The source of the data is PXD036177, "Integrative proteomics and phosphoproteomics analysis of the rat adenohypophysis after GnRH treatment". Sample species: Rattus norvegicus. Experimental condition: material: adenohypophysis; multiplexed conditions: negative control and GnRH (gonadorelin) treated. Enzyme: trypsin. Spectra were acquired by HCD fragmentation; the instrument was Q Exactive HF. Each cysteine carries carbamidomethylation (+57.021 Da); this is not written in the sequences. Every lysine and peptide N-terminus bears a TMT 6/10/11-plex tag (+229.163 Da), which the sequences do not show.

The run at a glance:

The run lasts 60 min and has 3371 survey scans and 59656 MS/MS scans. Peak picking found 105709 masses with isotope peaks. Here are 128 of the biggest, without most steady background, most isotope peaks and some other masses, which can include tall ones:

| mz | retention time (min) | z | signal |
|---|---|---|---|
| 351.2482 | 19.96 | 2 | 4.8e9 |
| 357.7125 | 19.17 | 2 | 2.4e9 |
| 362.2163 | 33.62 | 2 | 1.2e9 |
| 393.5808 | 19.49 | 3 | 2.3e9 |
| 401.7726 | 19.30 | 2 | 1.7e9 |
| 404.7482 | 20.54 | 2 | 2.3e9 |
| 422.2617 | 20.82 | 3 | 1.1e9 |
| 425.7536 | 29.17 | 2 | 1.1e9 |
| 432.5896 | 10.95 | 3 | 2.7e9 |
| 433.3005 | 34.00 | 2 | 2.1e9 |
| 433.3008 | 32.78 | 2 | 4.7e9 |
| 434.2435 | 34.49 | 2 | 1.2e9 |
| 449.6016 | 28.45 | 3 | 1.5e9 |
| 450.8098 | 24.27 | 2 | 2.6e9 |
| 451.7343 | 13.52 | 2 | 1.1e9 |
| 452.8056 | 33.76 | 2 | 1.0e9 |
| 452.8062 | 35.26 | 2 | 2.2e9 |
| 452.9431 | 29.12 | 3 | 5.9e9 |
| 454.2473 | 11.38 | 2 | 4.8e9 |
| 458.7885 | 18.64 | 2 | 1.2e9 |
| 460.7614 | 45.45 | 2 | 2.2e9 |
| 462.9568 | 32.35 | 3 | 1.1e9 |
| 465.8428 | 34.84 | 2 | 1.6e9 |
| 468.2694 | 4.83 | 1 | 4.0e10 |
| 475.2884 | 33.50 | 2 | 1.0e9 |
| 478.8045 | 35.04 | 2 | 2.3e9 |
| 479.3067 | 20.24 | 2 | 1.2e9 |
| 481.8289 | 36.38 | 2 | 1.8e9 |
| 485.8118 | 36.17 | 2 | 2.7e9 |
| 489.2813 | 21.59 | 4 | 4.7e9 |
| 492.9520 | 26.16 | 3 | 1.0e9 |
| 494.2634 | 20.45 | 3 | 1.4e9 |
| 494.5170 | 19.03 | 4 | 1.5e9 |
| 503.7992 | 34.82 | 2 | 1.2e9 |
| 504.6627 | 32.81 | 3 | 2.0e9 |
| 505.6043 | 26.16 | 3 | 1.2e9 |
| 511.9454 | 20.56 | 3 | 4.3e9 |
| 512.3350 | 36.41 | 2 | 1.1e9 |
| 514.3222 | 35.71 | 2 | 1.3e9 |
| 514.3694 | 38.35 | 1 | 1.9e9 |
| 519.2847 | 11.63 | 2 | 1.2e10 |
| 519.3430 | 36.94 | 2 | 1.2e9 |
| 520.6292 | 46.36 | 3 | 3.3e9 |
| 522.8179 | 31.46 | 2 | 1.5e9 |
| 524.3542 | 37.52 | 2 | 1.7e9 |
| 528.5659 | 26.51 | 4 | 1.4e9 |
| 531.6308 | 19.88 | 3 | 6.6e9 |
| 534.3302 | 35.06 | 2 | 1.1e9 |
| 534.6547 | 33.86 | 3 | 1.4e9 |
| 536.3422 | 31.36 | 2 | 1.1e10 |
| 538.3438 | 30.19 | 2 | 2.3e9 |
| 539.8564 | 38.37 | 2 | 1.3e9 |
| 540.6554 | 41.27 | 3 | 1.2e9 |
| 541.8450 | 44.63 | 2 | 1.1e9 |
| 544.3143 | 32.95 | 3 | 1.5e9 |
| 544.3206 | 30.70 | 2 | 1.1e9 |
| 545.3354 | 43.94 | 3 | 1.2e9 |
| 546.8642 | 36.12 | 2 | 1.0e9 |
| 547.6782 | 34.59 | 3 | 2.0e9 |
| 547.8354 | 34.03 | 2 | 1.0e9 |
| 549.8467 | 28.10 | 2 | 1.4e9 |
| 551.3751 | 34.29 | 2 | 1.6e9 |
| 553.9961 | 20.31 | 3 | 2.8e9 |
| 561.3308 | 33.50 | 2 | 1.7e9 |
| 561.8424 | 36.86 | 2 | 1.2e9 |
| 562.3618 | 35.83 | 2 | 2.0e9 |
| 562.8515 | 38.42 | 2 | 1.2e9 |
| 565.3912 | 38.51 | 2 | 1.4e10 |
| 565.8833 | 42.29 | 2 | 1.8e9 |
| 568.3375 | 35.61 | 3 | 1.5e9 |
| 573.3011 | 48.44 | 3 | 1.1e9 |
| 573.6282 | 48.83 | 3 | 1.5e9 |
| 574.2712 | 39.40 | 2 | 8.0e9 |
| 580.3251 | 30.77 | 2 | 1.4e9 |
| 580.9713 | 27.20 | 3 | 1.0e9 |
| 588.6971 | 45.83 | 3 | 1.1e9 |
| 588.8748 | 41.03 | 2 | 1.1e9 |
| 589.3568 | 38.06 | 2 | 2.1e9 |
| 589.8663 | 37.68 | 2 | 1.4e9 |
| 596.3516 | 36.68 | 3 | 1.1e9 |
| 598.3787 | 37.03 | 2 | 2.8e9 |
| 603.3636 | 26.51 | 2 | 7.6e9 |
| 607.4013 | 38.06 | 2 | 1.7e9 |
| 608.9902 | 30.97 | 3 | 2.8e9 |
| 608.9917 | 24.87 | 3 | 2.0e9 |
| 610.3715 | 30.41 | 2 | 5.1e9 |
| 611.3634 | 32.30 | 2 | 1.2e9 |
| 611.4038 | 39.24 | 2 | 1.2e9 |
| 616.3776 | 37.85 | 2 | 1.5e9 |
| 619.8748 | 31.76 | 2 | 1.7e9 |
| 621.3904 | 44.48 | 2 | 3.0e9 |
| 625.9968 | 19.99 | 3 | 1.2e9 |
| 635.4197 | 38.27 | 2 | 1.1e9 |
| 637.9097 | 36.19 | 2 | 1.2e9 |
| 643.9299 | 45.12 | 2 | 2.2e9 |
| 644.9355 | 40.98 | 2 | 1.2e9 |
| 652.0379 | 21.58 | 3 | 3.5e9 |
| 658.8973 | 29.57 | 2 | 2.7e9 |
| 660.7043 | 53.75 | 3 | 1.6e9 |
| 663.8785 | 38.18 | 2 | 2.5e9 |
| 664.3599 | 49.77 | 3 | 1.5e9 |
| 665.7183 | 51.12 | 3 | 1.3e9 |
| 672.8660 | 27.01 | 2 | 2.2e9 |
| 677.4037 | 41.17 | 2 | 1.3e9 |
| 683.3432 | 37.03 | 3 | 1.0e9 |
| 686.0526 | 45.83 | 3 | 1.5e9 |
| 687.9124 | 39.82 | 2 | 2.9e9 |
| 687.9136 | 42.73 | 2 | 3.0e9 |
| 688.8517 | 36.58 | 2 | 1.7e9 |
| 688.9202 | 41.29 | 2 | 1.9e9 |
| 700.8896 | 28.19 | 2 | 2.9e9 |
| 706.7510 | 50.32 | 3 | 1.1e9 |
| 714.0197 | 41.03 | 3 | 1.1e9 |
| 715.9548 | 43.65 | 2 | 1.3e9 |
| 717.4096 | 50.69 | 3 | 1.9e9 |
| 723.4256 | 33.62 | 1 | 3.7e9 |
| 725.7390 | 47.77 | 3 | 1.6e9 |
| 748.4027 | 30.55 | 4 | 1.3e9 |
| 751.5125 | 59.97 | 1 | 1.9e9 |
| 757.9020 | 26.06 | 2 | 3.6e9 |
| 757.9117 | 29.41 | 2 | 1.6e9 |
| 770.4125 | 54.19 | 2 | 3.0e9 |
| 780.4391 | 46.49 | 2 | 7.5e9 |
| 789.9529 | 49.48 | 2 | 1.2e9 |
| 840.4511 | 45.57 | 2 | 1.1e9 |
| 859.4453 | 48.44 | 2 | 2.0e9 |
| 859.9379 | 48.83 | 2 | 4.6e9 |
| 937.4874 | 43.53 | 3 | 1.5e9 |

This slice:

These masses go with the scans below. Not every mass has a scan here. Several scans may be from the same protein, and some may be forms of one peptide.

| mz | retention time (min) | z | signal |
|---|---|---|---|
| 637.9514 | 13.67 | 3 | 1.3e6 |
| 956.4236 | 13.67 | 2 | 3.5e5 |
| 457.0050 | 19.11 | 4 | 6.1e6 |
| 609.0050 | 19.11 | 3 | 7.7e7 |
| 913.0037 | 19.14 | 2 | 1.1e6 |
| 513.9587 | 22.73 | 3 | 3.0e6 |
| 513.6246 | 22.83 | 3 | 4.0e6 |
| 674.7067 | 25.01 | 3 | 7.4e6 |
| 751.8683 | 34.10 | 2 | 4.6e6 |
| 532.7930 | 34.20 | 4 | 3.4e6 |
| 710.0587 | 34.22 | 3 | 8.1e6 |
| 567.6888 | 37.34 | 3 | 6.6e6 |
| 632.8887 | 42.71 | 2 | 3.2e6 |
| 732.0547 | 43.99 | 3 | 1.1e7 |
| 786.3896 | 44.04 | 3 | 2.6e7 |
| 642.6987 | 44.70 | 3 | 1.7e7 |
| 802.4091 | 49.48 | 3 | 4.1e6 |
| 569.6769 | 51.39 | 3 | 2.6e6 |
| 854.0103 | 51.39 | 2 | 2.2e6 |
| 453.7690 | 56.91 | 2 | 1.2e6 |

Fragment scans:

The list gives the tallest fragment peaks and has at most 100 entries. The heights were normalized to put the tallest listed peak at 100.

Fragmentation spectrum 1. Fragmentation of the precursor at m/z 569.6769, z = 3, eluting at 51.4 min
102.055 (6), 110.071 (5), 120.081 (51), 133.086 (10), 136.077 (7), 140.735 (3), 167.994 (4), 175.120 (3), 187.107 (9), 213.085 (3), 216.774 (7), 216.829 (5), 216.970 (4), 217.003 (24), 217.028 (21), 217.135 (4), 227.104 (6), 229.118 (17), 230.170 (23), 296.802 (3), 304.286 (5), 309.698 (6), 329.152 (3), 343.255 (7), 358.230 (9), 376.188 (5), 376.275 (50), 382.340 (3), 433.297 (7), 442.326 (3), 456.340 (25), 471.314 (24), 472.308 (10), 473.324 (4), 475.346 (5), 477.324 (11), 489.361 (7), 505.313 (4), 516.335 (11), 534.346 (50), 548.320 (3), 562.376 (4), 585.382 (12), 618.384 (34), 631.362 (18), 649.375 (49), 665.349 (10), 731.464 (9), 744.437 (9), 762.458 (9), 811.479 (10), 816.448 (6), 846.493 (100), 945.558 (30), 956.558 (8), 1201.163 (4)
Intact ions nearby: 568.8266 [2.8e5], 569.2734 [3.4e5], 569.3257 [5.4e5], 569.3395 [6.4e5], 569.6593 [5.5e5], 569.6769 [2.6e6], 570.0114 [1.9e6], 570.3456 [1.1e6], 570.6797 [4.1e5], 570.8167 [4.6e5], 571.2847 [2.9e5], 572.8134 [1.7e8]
Top candidate: QLFLDVLDGTK
Posterior probability: 0.99
Protein: Nucleoporin NUP188 (Nup188, F1LRC6)
Matched peaks:
120.081	imm. F
229.118	int. LD
230.170	cleaved tag
358.230	b1
376.188	int. FLD
376.275	y1
471.314	b2
477.324	y2
516.335	y3-H2O
534.346	y3
618.384	b3
631.362	y4-H2O
649.375	y4
731.464	b4
762.458	y5
846.493	b5
945.558	b6

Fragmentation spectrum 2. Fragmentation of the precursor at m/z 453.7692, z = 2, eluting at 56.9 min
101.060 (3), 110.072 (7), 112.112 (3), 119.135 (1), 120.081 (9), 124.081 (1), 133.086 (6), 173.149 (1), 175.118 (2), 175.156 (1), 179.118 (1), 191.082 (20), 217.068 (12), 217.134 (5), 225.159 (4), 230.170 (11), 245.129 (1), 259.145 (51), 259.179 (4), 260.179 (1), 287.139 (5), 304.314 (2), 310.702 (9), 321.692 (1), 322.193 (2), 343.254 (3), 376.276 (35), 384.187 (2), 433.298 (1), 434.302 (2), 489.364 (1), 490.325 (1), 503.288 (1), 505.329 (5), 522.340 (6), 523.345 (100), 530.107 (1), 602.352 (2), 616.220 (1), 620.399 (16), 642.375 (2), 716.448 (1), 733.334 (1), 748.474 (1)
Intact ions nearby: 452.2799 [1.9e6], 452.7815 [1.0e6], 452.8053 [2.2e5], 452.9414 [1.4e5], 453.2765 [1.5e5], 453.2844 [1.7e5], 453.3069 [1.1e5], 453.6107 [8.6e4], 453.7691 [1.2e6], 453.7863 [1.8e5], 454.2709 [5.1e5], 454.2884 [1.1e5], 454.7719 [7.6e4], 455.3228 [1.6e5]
Top candidate: unidentified

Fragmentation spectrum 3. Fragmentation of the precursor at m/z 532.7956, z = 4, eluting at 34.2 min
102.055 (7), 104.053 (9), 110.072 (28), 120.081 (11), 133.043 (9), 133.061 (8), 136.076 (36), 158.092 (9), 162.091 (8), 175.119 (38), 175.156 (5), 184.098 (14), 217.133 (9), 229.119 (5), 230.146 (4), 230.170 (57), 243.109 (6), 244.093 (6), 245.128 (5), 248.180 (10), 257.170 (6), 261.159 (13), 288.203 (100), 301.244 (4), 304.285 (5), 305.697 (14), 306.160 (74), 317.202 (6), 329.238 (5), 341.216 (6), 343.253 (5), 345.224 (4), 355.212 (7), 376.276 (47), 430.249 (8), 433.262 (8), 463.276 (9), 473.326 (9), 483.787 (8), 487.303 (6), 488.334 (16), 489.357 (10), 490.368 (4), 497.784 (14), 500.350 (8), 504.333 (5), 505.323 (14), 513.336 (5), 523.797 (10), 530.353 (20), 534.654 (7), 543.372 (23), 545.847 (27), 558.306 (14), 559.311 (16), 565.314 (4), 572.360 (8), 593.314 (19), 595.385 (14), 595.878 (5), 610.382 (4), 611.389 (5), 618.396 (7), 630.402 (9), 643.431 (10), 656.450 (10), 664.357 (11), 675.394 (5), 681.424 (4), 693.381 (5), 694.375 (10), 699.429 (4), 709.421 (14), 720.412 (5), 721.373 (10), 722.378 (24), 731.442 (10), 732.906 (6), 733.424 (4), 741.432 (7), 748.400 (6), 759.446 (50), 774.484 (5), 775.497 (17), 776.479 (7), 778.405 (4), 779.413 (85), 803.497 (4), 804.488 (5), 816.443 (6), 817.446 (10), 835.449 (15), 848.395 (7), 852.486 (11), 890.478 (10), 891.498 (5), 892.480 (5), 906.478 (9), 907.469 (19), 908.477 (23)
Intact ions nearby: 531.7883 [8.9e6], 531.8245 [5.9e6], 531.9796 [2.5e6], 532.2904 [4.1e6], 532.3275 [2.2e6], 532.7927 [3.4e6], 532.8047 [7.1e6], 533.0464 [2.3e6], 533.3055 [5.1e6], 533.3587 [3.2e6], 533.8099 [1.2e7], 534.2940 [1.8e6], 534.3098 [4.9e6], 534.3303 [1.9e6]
Top candidate: AEYADCVDKLEK
Posterior probability: 0.99
Protein: Nucleoporin NUP188 (Nup188, F1LRC6)
Matched peaks:
102.055	imm. E
133.043	imm. C(cam)
136.076	imm. Y
230.170	cleaved tag
376.276	y1
430.249	b2
487.303	y2-H2O
488.334	y4++
505.323	y2
545.847	y5++
565.314	a3
593.314	b3
595.385	y6++
618.396	y3
664.357	b4
675.394	y7++
732.906	y8++

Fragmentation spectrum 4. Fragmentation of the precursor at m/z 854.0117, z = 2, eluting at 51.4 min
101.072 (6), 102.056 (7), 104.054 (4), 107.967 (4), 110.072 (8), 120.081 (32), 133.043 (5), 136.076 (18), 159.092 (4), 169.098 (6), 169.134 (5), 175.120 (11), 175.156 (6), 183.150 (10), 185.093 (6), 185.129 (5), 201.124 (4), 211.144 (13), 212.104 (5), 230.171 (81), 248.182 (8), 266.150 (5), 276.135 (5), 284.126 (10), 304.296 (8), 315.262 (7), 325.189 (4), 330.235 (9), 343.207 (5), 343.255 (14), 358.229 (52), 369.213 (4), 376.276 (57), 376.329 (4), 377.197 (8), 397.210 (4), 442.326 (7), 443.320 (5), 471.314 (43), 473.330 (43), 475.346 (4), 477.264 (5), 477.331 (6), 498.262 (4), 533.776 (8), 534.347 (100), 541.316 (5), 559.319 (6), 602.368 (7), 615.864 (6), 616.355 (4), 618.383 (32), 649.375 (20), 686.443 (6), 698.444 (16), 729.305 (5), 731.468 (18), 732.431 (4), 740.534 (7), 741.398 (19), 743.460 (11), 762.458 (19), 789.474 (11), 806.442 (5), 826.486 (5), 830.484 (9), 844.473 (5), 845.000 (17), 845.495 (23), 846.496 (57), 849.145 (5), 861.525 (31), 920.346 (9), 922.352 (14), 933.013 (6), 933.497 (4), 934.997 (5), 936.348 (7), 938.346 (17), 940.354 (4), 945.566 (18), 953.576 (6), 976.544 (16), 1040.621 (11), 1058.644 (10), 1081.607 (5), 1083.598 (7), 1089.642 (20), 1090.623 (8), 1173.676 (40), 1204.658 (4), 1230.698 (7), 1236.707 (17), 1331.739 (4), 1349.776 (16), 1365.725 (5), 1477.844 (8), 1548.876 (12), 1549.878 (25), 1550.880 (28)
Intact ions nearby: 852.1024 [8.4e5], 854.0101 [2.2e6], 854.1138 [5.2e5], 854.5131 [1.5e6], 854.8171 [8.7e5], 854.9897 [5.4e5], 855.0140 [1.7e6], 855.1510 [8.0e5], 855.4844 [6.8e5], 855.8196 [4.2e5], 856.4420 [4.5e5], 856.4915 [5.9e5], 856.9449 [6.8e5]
The same neutral mass as scan 1, at another charge and at about the same time. The peaks in common include that scan's b4, b5, b6, y1, y2, y3, y4 and y5.
Top candidate: QLFLDVLDGTK
Posterior probability: 0.99
Protein: Nucleoporin NUP188 (Nup188, F1LRC6)
Matched peaks:
101.072	imm. Q
120.081	imm. F
230.171	cleaved tag
330.235	a1
358.229	b1
376.276	y1
443.320	a2
471.314	b2
477.331	y2
534.347	y3
618.383	b3
649.375	y4
731.468	b4
762.458	y5
845.000	precursor-H2O++
845.495	precursor-NH3++
846.496	b5
861.525	y6
945.566	b6
976.544	y7
1058.644	b7
1089.642	y8
1173.676	b8
1230.698	b9
1236.707	y9
1331.739	b10
1349.776	y10

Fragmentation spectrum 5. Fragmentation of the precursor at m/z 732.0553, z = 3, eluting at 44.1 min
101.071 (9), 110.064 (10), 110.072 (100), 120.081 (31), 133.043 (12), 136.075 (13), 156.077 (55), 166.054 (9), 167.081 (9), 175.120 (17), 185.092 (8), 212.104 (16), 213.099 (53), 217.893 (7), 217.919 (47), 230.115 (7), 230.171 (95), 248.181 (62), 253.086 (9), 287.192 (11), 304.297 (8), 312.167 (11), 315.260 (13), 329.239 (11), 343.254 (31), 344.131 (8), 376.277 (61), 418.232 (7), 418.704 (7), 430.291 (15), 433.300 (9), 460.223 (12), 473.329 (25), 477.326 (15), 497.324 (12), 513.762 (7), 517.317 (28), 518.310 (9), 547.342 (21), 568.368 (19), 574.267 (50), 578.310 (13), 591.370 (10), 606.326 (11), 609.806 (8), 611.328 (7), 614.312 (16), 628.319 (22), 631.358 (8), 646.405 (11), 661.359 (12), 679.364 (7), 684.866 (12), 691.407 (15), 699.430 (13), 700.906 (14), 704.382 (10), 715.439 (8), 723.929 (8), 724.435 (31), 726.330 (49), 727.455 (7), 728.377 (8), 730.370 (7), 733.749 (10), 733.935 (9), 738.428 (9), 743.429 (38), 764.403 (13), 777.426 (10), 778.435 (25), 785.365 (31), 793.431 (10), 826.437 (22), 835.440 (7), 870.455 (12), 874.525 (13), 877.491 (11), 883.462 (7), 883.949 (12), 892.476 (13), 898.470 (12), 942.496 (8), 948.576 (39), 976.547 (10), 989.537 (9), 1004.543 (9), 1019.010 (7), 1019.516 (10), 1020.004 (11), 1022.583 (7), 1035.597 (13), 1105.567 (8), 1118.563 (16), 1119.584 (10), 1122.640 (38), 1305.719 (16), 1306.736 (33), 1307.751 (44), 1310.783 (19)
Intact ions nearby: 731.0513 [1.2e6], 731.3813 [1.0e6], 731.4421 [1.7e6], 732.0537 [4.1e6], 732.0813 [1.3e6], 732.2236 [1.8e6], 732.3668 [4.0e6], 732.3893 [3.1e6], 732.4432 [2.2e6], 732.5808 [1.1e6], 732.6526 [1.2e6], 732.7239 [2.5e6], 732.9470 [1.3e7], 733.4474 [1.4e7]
Top candidate: FSNISPENHISLTNVVGH
Posterior probability: 0.99
Protein: Interferon-inducible double-stranded RNA-dependent protein kinase activator A (Prkra, Q4V8C7)
Matched peaks:
110.072	imm. H
120.081	imm. F
156.077	y1
213.099	y2
230.171	cleaved tag
312.167	y3
578.310	b3
628.319	b9++
684.866	b10++
691.407	b4
728.377	b11++
778.435	b5
826.437	y8
835.440	b13++
883.462	b14-H2O++
883.949	b14-NH3++
892.476	b14++
1004.543	b7
1118.563	b8

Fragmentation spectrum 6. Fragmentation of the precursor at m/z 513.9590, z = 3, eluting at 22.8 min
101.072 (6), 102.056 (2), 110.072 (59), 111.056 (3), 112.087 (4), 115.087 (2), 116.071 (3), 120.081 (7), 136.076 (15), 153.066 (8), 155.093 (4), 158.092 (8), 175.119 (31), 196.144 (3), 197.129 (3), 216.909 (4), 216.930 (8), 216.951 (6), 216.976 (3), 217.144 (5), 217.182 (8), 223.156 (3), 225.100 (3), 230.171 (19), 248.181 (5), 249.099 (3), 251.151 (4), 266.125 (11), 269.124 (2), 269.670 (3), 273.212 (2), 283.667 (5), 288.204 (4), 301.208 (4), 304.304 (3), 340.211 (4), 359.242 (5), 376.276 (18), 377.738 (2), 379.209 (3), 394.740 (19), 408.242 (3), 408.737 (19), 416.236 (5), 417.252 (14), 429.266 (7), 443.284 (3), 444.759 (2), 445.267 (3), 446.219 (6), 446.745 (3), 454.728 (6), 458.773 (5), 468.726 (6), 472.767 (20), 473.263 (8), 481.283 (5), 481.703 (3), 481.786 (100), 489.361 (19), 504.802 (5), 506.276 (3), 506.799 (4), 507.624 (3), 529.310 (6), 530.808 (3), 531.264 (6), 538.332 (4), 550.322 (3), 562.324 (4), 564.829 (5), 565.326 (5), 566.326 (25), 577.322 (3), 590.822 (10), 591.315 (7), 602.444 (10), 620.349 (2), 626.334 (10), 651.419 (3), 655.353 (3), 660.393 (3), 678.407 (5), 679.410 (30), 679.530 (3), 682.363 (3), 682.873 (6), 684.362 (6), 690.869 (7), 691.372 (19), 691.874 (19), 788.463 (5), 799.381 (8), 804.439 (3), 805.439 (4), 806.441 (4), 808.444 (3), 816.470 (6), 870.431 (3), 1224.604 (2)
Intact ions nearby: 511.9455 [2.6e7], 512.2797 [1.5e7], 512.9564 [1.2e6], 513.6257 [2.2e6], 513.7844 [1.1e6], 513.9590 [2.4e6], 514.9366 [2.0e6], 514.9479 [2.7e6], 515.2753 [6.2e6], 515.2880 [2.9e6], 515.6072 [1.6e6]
Top candidate: ADDKYEALR as its M+1 isotope
Posterior probability: 0.80
Protein: Synergin gamma (Synrg, Q9JKC9), if the peptide is right
Matched peaks:
102.056	imm. E
112.087	imm. R-NH3
136.076	imm. Y
158.092	y1-NH3
175.119	y1
230.171	cleaved tag
273.212	a1
288.204	y2
301.208	b1
359.242	y3
416.236	b2
444.759	b4++
504.802	y6++
507.624	precursor-H2O+++
531.264	b3
562.324	y7++
590.822	b6++
626.334	b7++
682.873	b8++

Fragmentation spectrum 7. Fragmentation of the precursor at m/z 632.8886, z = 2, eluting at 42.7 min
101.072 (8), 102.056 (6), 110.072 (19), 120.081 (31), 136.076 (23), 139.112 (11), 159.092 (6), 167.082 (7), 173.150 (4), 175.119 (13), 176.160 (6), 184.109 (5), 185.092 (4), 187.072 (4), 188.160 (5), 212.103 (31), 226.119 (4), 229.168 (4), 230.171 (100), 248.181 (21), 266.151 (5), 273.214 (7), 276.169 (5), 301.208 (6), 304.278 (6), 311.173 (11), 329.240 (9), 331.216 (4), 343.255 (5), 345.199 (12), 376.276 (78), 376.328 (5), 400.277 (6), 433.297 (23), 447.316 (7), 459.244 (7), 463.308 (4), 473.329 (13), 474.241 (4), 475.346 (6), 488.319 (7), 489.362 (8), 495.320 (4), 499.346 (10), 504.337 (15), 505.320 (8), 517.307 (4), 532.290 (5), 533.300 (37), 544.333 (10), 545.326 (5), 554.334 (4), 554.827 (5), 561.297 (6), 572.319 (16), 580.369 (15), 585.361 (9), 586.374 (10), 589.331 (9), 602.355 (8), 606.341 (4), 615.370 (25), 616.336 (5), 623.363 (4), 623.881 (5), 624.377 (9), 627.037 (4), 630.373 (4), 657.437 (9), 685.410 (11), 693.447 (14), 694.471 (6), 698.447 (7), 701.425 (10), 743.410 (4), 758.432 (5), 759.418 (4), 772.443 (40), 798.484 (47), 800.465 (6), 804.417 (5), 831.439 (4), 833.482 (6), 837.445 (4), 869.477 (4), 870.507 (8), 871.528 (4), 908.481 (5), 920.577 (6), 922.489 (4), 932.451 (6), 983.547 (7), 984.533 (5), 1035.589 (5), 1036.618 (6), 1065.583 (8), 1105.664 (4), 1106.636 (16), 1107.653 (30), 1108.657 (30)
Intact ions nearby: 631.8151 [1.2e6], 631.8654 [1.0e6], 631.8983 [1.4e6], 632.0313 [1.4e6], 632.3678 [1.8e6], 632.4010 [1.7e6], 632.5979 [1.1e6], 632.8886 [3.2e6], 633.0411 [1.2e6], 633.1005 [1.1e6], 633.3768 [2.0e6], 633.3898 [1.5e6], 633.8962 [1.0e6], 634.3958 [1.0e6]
Top candidate: DNILFGK
Posterior probability: 0.98
Protein: ATP-binding cassette sub-family C member 5 (Abcc5, Q9QYM0)
Matched peaks:
120.081	imm. F
230.171	cleaved tag
345.199	b1
376.276	y1
433.297	y2
459.244	b2
544.333	a3
572.319	b3
580.369	y3
623.881	precursor-H2O++
624.377	precursor-NH3++
685.410	b4
693.447	y4
920.577	y6

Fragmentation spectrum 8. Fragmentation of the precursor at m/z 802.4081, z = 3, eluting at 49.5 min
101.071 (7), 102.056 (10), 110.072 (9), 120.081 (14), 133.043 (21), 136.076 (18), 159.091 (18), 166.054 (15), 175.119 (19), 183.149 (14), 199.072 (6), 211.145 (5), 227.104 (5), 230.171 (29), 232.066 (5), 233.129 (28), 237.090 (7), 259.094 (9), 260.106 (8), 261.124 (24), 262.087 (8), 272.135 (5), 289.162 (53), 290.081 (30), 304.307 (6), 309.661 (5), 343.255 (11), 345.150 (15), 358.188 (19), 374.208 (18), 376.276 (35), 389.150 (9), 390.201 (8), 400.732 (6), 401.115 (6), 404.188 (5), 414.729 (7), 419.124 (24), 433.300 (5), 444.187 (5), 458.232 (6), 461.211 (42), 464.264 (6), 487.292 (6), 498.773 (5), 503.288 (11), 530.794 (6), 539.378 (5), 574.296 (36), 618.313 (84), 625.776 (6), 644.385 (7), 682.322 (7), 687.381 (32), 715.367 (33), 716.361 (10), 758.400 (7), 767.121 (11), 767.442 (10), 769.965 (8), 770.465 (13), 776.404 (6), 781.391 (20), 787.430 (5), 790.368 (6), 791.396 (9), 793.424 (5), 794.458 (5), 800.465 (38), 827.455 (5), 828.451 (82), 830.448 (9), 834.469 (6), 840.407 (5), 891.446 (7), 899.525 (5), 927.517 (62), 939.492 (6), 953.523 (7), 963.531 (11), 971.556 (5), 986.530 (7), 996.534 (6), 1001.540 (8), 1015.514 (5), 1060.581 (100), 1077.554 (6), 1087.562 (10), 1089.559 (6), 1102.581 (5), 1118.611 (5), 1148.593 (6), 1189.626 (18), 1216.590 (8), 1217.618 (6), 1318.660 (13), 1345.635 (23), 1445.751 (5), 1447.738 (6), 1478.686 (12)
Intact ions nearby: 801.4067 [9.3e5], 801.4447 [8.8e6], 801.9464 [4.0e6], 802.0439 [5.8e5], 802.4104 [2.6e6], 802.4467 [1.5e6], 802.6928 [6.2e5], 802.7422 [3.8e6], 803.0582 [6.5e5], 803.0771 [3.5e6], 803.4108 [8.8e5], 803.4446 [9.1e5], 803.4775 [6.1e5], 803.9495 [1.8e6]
Top candidate: CIDPIVCEEPYLLIGDNR
Posterior probability: 0.99
Protein: Fibulin-5 (Fbln5, Q9WVH8)
Matched peaks:
102.056	imm. E
133.043	imm. C(cam)
136.076	imm. Y
175.119	y1
183.149	int. PI-CO
211.145	int. PI
227.104	int. EP
230.171	cleaved tag
233.129	int. PY-CO
259.094	int. EE
260.106	int. VC
261.124	int. PY
262.087	int. CE-CO
272.135	y2-NH3
289.162	y2
290.081	int. CE
374.208	int. PYL
389.150	int. VCE
390.201	b1
400.732	y7++
401.115	int. CEE-H2O
404.188	y3
419.124	int. CEE
444.187	y4-NH3
461.211	y4
487.292	int. PYLL
503.288	b2
530.794	y9++
574.296	y5
618.313	b3
687.381	y6
715.367	b4
800.465	y7
828.451	b5
899.525	a6
927.517	b6
963.531	y8
1060.581	y9
1087.562	b7
1189.626	y10
1216.590	b8
1318.660	y11
1345.635	b9
1478.686	y12

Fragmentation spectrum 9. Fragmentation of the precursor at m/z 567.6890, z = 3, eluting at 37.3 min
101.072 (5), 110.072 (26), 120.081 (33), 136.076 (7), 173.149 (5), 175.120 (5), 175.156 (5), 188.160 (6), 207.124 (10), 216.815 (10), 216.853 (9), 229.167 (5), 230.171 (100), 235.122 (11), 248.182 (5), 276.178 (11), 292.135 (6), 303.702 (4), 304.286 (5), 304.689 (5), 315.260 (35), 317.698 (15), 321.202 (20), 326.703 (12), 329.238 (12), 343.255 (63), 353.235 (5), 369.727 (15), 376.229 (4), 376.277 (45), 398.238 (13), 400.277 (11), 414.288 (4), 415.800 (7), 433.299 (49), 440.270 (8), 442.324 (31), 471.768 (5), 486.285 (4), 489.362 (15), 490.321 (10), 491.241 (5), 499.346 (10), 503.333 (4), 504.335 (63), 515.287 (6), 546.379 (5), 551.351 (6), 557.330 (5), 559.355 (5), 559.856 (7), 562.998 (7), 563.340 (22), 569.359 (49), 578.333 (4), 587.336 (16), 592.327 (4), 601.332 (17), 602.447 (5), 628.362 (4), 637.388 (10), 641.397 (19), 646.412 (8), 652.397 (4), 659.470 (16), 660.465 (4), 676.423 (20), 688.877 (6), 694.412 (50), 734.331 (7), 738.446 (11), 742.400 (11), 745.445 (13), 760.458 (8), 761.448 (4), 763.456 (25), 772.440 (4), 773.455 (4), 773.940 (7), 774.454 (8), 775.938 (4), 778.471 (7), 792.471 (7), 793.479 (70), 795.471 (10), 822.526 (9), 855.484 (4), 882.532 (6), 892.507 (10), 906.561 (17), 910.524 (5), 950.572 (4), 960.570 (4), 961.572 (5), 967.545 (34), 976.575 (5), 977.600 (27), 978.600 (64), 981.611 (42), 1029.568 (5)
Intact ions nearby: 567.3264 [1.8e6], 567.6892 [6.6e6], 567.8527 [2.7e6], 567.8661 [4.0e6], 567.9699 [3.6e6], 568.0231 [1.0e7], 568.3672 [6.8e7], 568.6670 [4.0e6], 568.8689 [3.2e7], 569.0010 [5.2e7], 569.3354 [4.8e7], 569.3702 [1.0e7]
Top candidate: ALHTVQYGLLK
Posterior probability: 0.85
Protein: Nucleoporin NUP188 (Nup188, F1LRC6)
Matched peaks:
101.072	imm. Q
110.072	imm. H
136.076	imm. Y
230.171	cleaved tag
276.178	b3++
317.698	b4-H2O++
326.703	b4++
376.277	y1
414.288	b2
440.270	b6++
489.362	y2
551.351	b3
602.447	y3
652.397	b4
659.470	y4
822.526	y5
950.572	y6

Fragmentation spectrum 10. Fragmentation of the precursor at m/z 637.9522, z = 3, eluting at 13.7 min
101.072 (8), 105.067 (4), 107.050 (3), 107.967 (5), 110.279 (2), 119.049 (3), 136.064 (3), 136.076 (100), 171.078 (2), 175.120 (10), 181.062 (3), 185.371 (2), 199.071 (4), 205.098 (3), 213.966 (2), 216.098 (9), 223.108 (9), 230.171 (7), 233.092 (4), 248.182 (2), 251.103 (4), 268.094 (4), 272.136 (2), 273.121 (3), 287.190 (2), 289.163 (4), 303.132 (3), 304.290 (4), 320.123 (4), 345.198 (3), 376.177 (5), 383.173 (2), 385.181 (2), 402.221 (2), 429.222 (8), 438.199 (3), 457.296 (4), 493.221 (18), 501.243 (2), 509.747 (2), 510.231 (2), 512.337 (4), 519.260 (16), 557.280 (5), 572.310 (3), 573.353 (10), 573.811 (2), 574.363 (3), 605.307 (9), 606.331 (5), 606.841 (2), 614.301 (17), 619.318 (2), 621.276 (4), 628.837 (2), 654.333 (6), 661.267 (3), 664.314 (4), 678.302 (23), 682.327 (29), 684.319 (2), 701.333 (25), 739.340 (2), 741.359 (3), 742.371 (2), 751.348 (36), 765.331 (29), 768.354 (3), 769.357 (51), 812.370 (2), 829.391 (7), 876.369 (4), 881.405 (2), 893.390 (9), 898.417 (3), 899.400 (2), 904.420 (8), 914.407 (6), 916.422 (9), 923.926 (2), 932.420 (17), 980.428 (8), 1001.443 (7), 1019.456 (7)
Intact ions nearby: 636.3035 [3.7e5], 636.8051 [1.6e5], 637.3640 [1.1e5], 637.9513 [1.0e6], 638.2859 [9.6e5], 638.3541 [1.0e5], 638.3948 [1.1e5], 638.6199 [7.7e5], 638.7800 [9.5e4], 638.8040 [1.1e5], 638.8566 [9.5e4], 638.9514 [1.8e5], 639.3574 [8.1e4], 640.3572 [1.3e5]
Top candidate: DSSYSYSQSGQGM(+15.99)NR
Posterior probability: 0.99
Protein: BAG cochaperone 4 (Bag4, A0ABZ3NN99)
Matched peaks:
101.072	imm. Q
136.076	imm. Y
175.120	y1
216.098	int. SQ
223.108	int. SY-CO
230.171	cleaved tag
233.092	int. SY-H2O
251.103	int. SY
272.136	y2-NH3
273.121	int. QSG
289.163	y2
303.132	int. SQS
345.198	b1
383.173	y7++
429.222	y4-CH4SO
438.199	y8-H2O++
493.221	y4
519.260	b3
557.280	y5-CH4SO
614.301	y6-CH4SO
621.276	y5
654.333	a4
661.267	y6-NH3
664.314	b4-H2O
678.302	y6
682.327	b4
701.333	y7-CH4SO
741.359	a5
751.348	b5-H2O
765.331	y7
769.357	b5
829.391	y8-CH4SO
876.369	y8-NH3
893.390	y8
914.407	b6-H2O
916.422	y9-CH4SO
932.420	b6
980.428	y9
1001.443	b7-H2O
1019.456	b7

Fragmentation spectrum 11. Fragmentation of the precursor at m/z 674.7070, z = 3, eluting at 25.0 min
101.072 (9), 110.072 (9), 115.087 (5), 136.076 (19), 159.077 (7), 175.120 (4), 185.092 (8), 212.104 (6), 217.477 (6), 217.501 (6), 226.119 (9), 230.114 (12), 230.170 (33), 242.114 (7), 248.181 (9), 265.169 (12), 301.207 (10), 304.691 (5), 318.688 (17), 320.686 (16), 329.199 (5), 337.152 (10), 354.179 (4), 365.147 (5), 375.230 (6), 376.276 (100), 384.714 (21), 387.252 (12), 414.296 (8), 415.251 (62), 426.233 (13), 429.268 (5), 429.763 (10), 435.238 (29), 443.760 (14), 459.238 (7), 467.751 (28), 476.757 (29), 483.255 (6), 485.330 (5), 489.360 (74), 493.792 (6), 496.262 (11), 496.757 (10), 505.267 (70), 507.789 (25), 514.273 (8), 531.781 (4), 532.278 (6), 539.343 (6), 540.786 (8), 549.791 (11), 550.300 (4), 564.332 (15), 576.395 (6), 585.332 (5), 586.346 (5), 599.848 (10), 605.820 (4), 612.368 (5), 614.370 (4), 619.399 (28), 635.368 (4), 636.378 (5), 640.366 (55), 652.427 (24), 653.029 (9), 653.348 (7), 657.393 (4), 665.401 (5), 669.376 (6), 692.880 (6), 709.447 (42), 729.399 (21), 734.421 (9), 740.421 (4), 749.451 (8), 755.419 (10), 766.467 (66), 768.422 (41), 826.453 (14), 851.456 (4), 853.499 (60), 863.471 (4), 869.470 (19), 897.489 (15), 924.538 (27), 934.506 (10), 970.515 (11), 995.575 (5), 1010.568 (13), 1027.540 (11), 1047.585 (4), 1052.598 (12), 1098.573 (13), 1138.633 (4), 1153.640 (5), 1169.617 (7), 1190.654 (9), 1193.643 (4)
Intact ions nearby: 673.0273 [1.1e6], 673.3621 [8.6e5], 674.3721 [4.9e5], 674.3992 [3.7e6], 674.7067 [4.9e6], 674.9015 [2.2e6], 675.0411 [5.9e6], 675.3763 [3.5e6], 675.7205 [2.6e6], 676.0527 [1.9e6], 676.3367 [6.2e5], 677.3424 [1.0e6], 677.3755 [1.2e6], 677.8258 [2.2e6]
Top candidate: GQPQQTTGAASGGYIK
Posterior probability: 0.99
Protein: Synaptosomal-associated protein 23 (Snap23, O70377)
Matched peaks:
101.072	imm. Q
136.076	imm. Y
159.077	int. TG
212.104	int. QT-H2O
226.119	int. QP
230.114	int. QT
230.170	cleaved tag
354.179	int. QPQ
365.147	int. SGGY
376.276	y1
387.252	a2
415.251	b2
489.360	y2
612.368	a4
640.366	b4
652.427	y3
709.447	y4
766.467	y5
768.422	b5
851.456	b6-H2O
853.499	y6
869.470	b6
924.538	y7
970.515	b7
995.575	y8
1027.540	b8
1052.598	y9
1098.573	b9
1153.640	y10
1169.617	b10

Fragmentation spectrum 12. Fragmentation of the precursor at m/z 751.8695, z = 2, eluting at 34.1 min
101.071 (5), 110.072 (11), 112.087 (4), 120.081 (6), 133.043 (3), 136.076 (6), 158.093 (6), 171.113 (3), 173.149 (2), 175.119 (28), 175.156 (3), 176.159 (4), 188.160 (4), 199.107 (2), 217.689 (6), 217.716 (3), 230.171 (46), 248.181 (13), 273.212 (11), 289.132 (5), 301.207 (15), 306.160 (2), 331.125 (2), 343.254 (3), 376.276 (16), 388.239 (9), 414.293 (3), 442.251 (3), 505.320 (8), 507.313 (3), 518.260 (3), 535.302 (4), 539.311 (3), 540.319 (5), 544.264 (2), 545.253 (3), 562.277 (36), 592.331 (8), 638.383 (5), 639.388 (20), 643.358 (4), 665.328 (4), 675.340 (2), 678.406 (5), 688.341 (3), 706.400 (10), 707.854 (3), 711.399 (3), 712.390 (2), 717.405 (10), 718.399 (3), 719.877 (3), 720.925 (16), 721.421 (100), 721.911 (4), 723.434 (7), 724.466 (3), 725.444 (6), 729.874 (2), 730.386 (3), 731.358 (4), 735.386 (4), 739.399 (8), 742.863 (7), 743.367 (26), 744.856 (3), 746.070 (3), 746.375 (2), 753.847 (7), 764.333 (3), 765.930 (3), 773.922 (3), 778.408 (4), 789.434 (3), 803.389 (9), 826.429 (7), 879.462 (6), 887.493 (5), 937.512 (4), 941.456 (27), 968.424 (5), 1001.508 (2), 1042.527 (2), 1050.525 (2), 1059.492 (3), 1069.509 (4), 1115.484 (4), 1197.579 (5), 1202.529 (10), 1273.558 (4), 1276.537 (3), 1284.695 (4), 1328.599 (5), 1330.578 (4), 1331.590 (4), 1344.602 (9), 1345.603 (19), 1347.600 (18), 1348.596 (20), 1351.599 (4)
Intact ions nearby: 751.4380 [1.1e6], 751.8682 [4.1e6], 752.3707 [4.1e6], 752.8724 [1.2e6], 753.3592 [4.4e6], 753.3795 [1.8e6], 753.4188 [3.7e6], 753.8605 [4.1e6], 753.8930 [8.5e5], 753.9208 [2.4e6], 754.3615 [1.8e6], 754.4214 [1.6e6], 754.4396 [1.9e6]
Top candidate: ASFGFSDQQMR
Posterior probability: 0.99
Protein: Retrotransposon-like 1 (Rtl1, M0R9G4)
Matched peaks:
101.071	imm. Q
112.087	imm. R-NH3
120.081	imm. F
158.093	y1-NH3
175.119	y1
230.171	cleaved tag
273.212	a1
289.132	y2-NH3
301.207	b1
306.160	y2
331.125	int. SDQ
388.239	b2
507.313	a3
535.302	b3
544.264	y4-H2O
545.253	y4-NH3
562.277	y4
592.331	b4
711.399	a5
739.399	b5
742.863	precursor-H2O++
764.333	y6
826.429	b6
941.456	b7
968.424	y8
1069.509	b8
1115.484	y9
1197.579	b9
1202.529	y10
1328.599	b10

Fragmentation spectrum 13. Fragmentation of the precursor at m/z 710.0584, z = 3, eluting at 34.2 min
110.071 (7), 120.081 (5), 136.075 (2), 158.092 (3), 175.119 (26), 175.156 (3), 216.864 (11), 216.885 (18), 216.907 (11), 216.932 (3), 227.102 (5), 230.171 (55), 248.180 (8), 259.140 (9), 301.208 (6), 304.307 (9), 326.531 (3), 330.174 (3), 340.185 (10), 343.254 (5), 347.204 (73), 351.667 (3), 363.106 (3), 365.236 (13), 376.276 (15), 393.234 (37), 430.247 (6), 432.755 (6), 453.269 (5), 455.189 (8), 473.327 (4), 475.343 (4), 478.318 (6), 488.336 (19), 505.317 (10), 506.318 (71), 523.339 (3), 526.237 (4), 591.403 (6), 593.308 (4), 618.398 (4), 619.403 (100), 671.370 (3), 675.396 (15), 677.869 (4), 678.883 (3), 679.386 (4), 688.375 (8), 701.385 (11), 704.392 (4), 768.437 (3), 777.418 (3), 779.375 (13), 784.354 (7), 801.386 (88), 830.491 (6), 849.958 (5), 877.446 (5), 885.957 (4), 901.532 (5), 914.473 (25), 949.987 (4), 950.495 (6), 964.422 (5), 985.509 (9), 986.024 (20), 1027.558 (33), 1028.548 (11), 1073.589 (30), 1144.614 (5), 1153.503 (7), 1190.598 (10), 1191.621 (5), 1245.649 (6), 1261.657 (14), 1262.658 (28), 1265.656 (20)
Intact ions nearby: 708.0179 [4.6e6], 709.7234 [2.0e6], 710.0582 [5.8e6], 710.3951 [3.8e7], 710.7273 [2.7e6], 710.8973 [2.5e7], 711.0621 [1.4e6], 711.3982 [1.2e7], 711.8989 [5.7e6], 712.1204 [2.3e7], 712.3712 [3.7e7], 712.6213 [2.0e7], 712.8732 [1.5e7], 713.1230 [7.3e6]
The same neutral mass as scan 3, at another charge and at about the same time. Recurring here: that scan's b2, b3, y1, y2, y3, y4++ and y7++.
Top candidate: AEYADCVDKLEK
Posterior probability: 0.90
Protein: Nucleoporin NUP188 (Nup188, F1LRC6)
Matched peaks:
136.075	imm. Y
230.171	cleaved tag
301.208	b1
376.276	y1
430.247	b2
488.336	y4++
505.317	y2
593.308	b3
618.398	y3
675.396	y7++
704.392	precursor-NH3+++
768.437	y9++
779.375	b5
849.958	y10++
914.473	y11++
1153.503	b8

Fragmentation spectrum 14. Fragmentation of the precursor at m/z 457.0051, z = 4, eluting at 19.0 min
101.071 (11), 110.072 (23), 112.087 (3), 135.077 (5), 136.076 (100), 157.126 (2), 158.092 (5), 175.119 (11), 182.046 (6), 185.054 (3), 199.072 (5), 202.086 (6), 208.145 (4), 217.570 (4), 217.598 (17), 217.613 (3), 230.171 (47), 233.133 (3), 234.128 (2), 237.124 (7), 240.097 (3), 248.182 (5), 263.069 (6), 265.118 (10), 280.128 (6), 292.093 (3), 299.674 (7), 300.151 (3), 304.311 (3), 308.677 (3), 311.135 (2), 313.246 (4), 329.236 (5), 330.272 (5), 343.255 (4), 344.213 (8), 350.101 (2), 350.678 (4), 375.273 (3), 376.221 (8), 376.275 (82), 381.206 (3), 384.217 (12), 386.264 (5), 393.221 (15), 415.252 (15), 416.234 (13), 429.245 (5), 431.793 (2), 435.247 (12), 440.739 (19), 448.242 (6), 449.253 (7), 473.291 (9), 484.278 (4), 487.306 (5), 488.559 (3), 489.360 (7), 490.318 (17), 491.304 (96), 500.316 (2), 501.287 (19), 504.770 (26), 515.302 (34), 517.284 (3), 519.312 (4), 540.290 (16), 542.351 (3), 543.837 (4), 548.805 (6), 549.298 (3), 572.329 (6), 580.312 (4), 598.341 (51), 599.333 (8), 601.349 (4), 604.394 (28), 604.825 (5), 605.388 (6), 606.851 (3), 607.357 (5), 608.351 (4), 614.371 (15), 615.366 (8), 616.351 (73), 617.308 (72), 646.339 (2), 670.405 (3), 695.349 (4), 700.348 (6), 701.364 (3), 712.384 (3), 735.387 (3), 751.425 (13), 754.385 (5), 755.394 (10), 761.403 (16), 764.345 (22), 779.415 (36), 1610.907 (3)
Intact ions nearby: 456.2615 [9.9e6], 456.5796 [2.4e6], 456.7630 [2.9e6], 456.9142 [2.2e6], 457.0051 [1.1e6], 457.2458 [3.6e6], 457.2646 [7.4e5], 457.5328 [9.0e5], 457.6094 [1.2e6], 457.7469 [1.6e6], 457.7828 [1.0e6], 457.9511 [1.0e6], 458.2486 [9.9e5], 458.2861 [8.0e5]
Top candidate: GVDLHEQAQQNK
Posterior probability: 0.99
Protein: small monomeric GTPase (Rab5b, F7F3T1)
Matched peaks:
101.071	imm. Q
110.072	imm. H
230.171	cleaved tag
376.221	b5++
376.275	y1
386.264	b2
440.739	b6++
473.291	a3
490.318	y2
501.287	b3
504.770	b7++
540.290	b8++
601.349	y3-NH3
614.371	b4
751.425	b5
761.403	y11-NH3++

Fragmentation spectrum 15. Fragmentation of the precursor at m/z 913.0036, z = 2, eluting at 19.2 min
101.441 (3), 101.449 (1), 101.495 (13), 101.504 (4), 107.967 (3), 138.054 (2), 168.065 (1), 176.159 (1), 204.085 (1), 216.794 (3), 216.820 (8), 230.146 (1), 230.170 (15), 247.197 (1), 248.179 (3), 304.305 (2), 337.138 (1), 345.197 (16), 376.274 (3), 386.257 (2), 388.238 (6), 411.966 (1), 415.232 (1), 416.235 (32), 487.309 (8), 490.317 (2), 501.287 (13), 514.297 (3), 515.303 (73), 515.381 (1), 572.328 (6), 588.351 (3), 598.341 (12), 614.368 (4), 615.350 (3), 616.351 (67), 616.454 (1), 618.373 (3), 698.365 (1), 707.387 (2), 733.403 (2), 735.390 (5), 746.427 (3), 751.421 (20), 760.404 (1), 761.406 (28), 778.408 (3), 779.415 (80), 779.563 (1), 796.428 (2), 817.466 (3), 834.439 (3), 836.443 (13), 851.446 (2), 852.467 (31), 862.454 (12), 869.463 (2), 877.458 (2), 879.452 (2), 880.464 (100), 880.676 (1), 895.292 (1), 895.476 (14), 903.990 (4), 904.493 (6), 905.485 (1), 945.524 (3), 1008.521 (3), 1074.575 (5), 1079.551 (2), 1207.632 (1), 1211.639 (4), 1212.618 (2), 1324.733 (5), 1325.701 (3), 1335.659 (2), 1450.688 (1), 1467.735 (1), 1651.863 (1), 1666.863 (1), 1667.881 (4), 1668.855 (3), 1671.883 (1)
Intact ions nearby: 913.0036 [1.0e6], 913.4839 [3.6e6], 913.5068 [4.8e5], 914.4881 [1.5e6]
Same neutral mass as scan 14, in a different charge state and at about the same time. Recurring here: scan 14's b2, b3, b4, b5, y1 and y2.
Top candidate: GVDLHEQAQQNK
Posterior probability: 0.99
Protein: small monomeric GTPase (Rab5b, F7F3T1)
Matched peaks:
230.170	cleaved tag
376.274	y1
386.257	b2
490.317	y2
501.287	b3
614.368	b4
618.373	y3
733.403	b5-H2O
746.427	y4
751.421	b5
761.406	y11-NH3++
817.466	y5
852.467	a6
862.454	b6-H2O
880.464	b6
903.990	precursor-H2O++
904.493	precursor-NH3++
945.524	y6
1008.521	b7
1074.575	y7
1079.551	b8
1207.632	b9
1211.639	y8
1324.733	y9
1335.659	b10

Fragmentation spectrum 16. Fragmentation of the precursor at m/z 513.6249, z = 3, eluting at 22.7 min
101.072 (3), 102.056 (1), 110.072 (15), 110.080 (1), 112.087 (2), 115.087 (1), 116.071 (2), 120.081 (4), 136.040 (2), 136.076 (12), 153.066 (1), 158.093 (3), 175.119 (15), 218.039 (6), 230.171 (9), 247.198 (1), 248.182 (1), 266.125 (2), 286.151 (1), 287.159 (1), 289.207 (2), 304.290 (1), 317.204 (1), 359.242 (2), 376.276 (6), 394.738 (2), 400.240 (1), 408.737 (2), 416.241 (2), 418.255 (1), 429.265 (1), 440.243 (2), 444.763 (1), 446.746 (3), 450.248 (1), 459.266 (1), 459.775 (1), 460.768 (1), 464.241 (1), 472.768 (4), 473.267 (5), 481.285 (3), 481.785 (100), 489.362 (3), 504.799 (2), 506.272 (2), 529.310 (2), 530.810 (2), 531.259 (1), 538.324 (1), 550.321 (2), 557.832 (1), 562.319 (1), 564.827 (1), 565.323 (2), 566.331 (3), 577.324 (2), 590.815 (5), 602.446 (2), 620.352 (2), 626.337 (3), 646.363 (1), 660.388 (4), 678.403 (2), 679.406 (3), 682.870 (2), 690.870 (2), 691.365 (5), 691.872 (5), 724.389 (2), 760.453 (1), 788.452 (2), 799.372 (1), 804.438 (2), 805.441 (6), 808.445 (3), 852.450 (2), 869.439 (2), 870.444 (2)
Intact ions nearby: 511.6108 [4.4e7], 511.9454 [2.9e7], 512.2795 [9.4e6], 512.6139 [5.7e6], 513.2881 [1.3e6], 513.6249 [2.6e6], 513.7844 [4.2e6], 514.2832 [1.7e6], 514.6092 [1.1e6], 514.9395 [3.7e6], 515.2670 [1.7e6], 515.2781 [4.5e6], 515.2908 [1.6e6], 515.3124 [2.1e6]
Top candidate: ADDKYEALR
Posterior probability: 0.99
Protein: Synergin gamma (Synrg, Q9JKC9)
Matched peaks:
102.056	imm. E
112.087	imm. R-NH3
136.076	imm. Y
158.093	y1-NH3
175.119	y1
230.171	cleaved tag
359.242	y3
416.241	b2
444.763	b4++
504.799	y6++
531.259	b3
562.319	y7++
590.815	b6++
626.337	b7++
682.870	b8++

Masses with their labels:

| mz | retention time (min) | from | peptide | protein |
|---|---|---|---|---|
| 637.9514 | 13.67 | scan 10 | DSSYSYSQSGQGM(+15.99)NR | Bag4 |
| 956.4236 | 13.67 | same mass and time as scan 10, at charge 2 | DSSYSYSQSGQGM(+15.99)NR | Bag4 |
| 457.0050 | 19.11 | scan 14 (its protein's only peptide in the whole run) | GVDLHEQAQQNK | Rab5b (rests on one peptide) |
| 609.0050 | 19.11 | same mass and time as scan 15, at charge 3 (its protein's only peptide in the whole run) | GVDLHEQAQQNK | Rab5b (rests on one peptide) |
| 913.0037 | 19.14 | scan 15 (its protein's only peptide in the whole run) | GVDLHEQAQQNK | Rab5b (rests on one peptide) |
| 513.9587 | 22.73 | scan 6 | ADDKYEALR as its M+1 isotope (uncertain) | Synrg, if the peptide is right |
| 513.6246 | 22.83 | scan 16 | ADDKYEALR | Synrg |
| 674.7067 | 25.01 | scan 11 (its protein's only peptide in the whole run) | GQPQQTTGAASGGYIK | Snap23 (rests on one peptide) |
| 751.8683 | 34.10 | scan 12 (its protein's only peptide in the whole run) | ASFGFSDQQMR | Rtl1 (rests on one peptide) |
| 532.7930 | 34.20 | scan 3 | AEYADCVDKLEK | Nup188 |
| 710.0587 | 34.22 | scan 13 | AEYADCVDKLEK | Nup188 |
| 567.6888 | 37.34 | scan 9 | ALHTVQYGLLK | Nup188 |
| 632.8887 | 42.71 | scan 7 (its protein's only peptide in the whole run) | DNILFGK | Abcc5 (rests on one peptide) |
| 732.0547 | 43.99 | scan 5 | FSNISPENHISLTNVVGH | Prkra |
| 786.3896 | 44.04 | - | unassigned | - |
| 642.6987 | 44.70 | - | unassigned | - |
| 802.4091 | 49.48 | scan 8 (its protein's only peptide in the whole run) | CIDPIVCEEPYLLIGDNR | Fbln5 (rests on one peptide) |
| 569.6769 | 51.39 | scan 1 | QLFLDVLDGTK | Nup188 |
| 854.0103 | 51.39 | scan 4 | QLFLDVLDGTK | Nup188 |
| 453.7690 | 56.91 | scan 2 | unassigned | - |

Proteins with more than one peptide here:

- Scans 1, 3, 4, 9 and 13: 3 peptides of Nucleoporin NUP188 (Nup188, F1LRC6). These scans cover residues 156-167, 1131-1141 and 1551-1561 of its 1754 residues.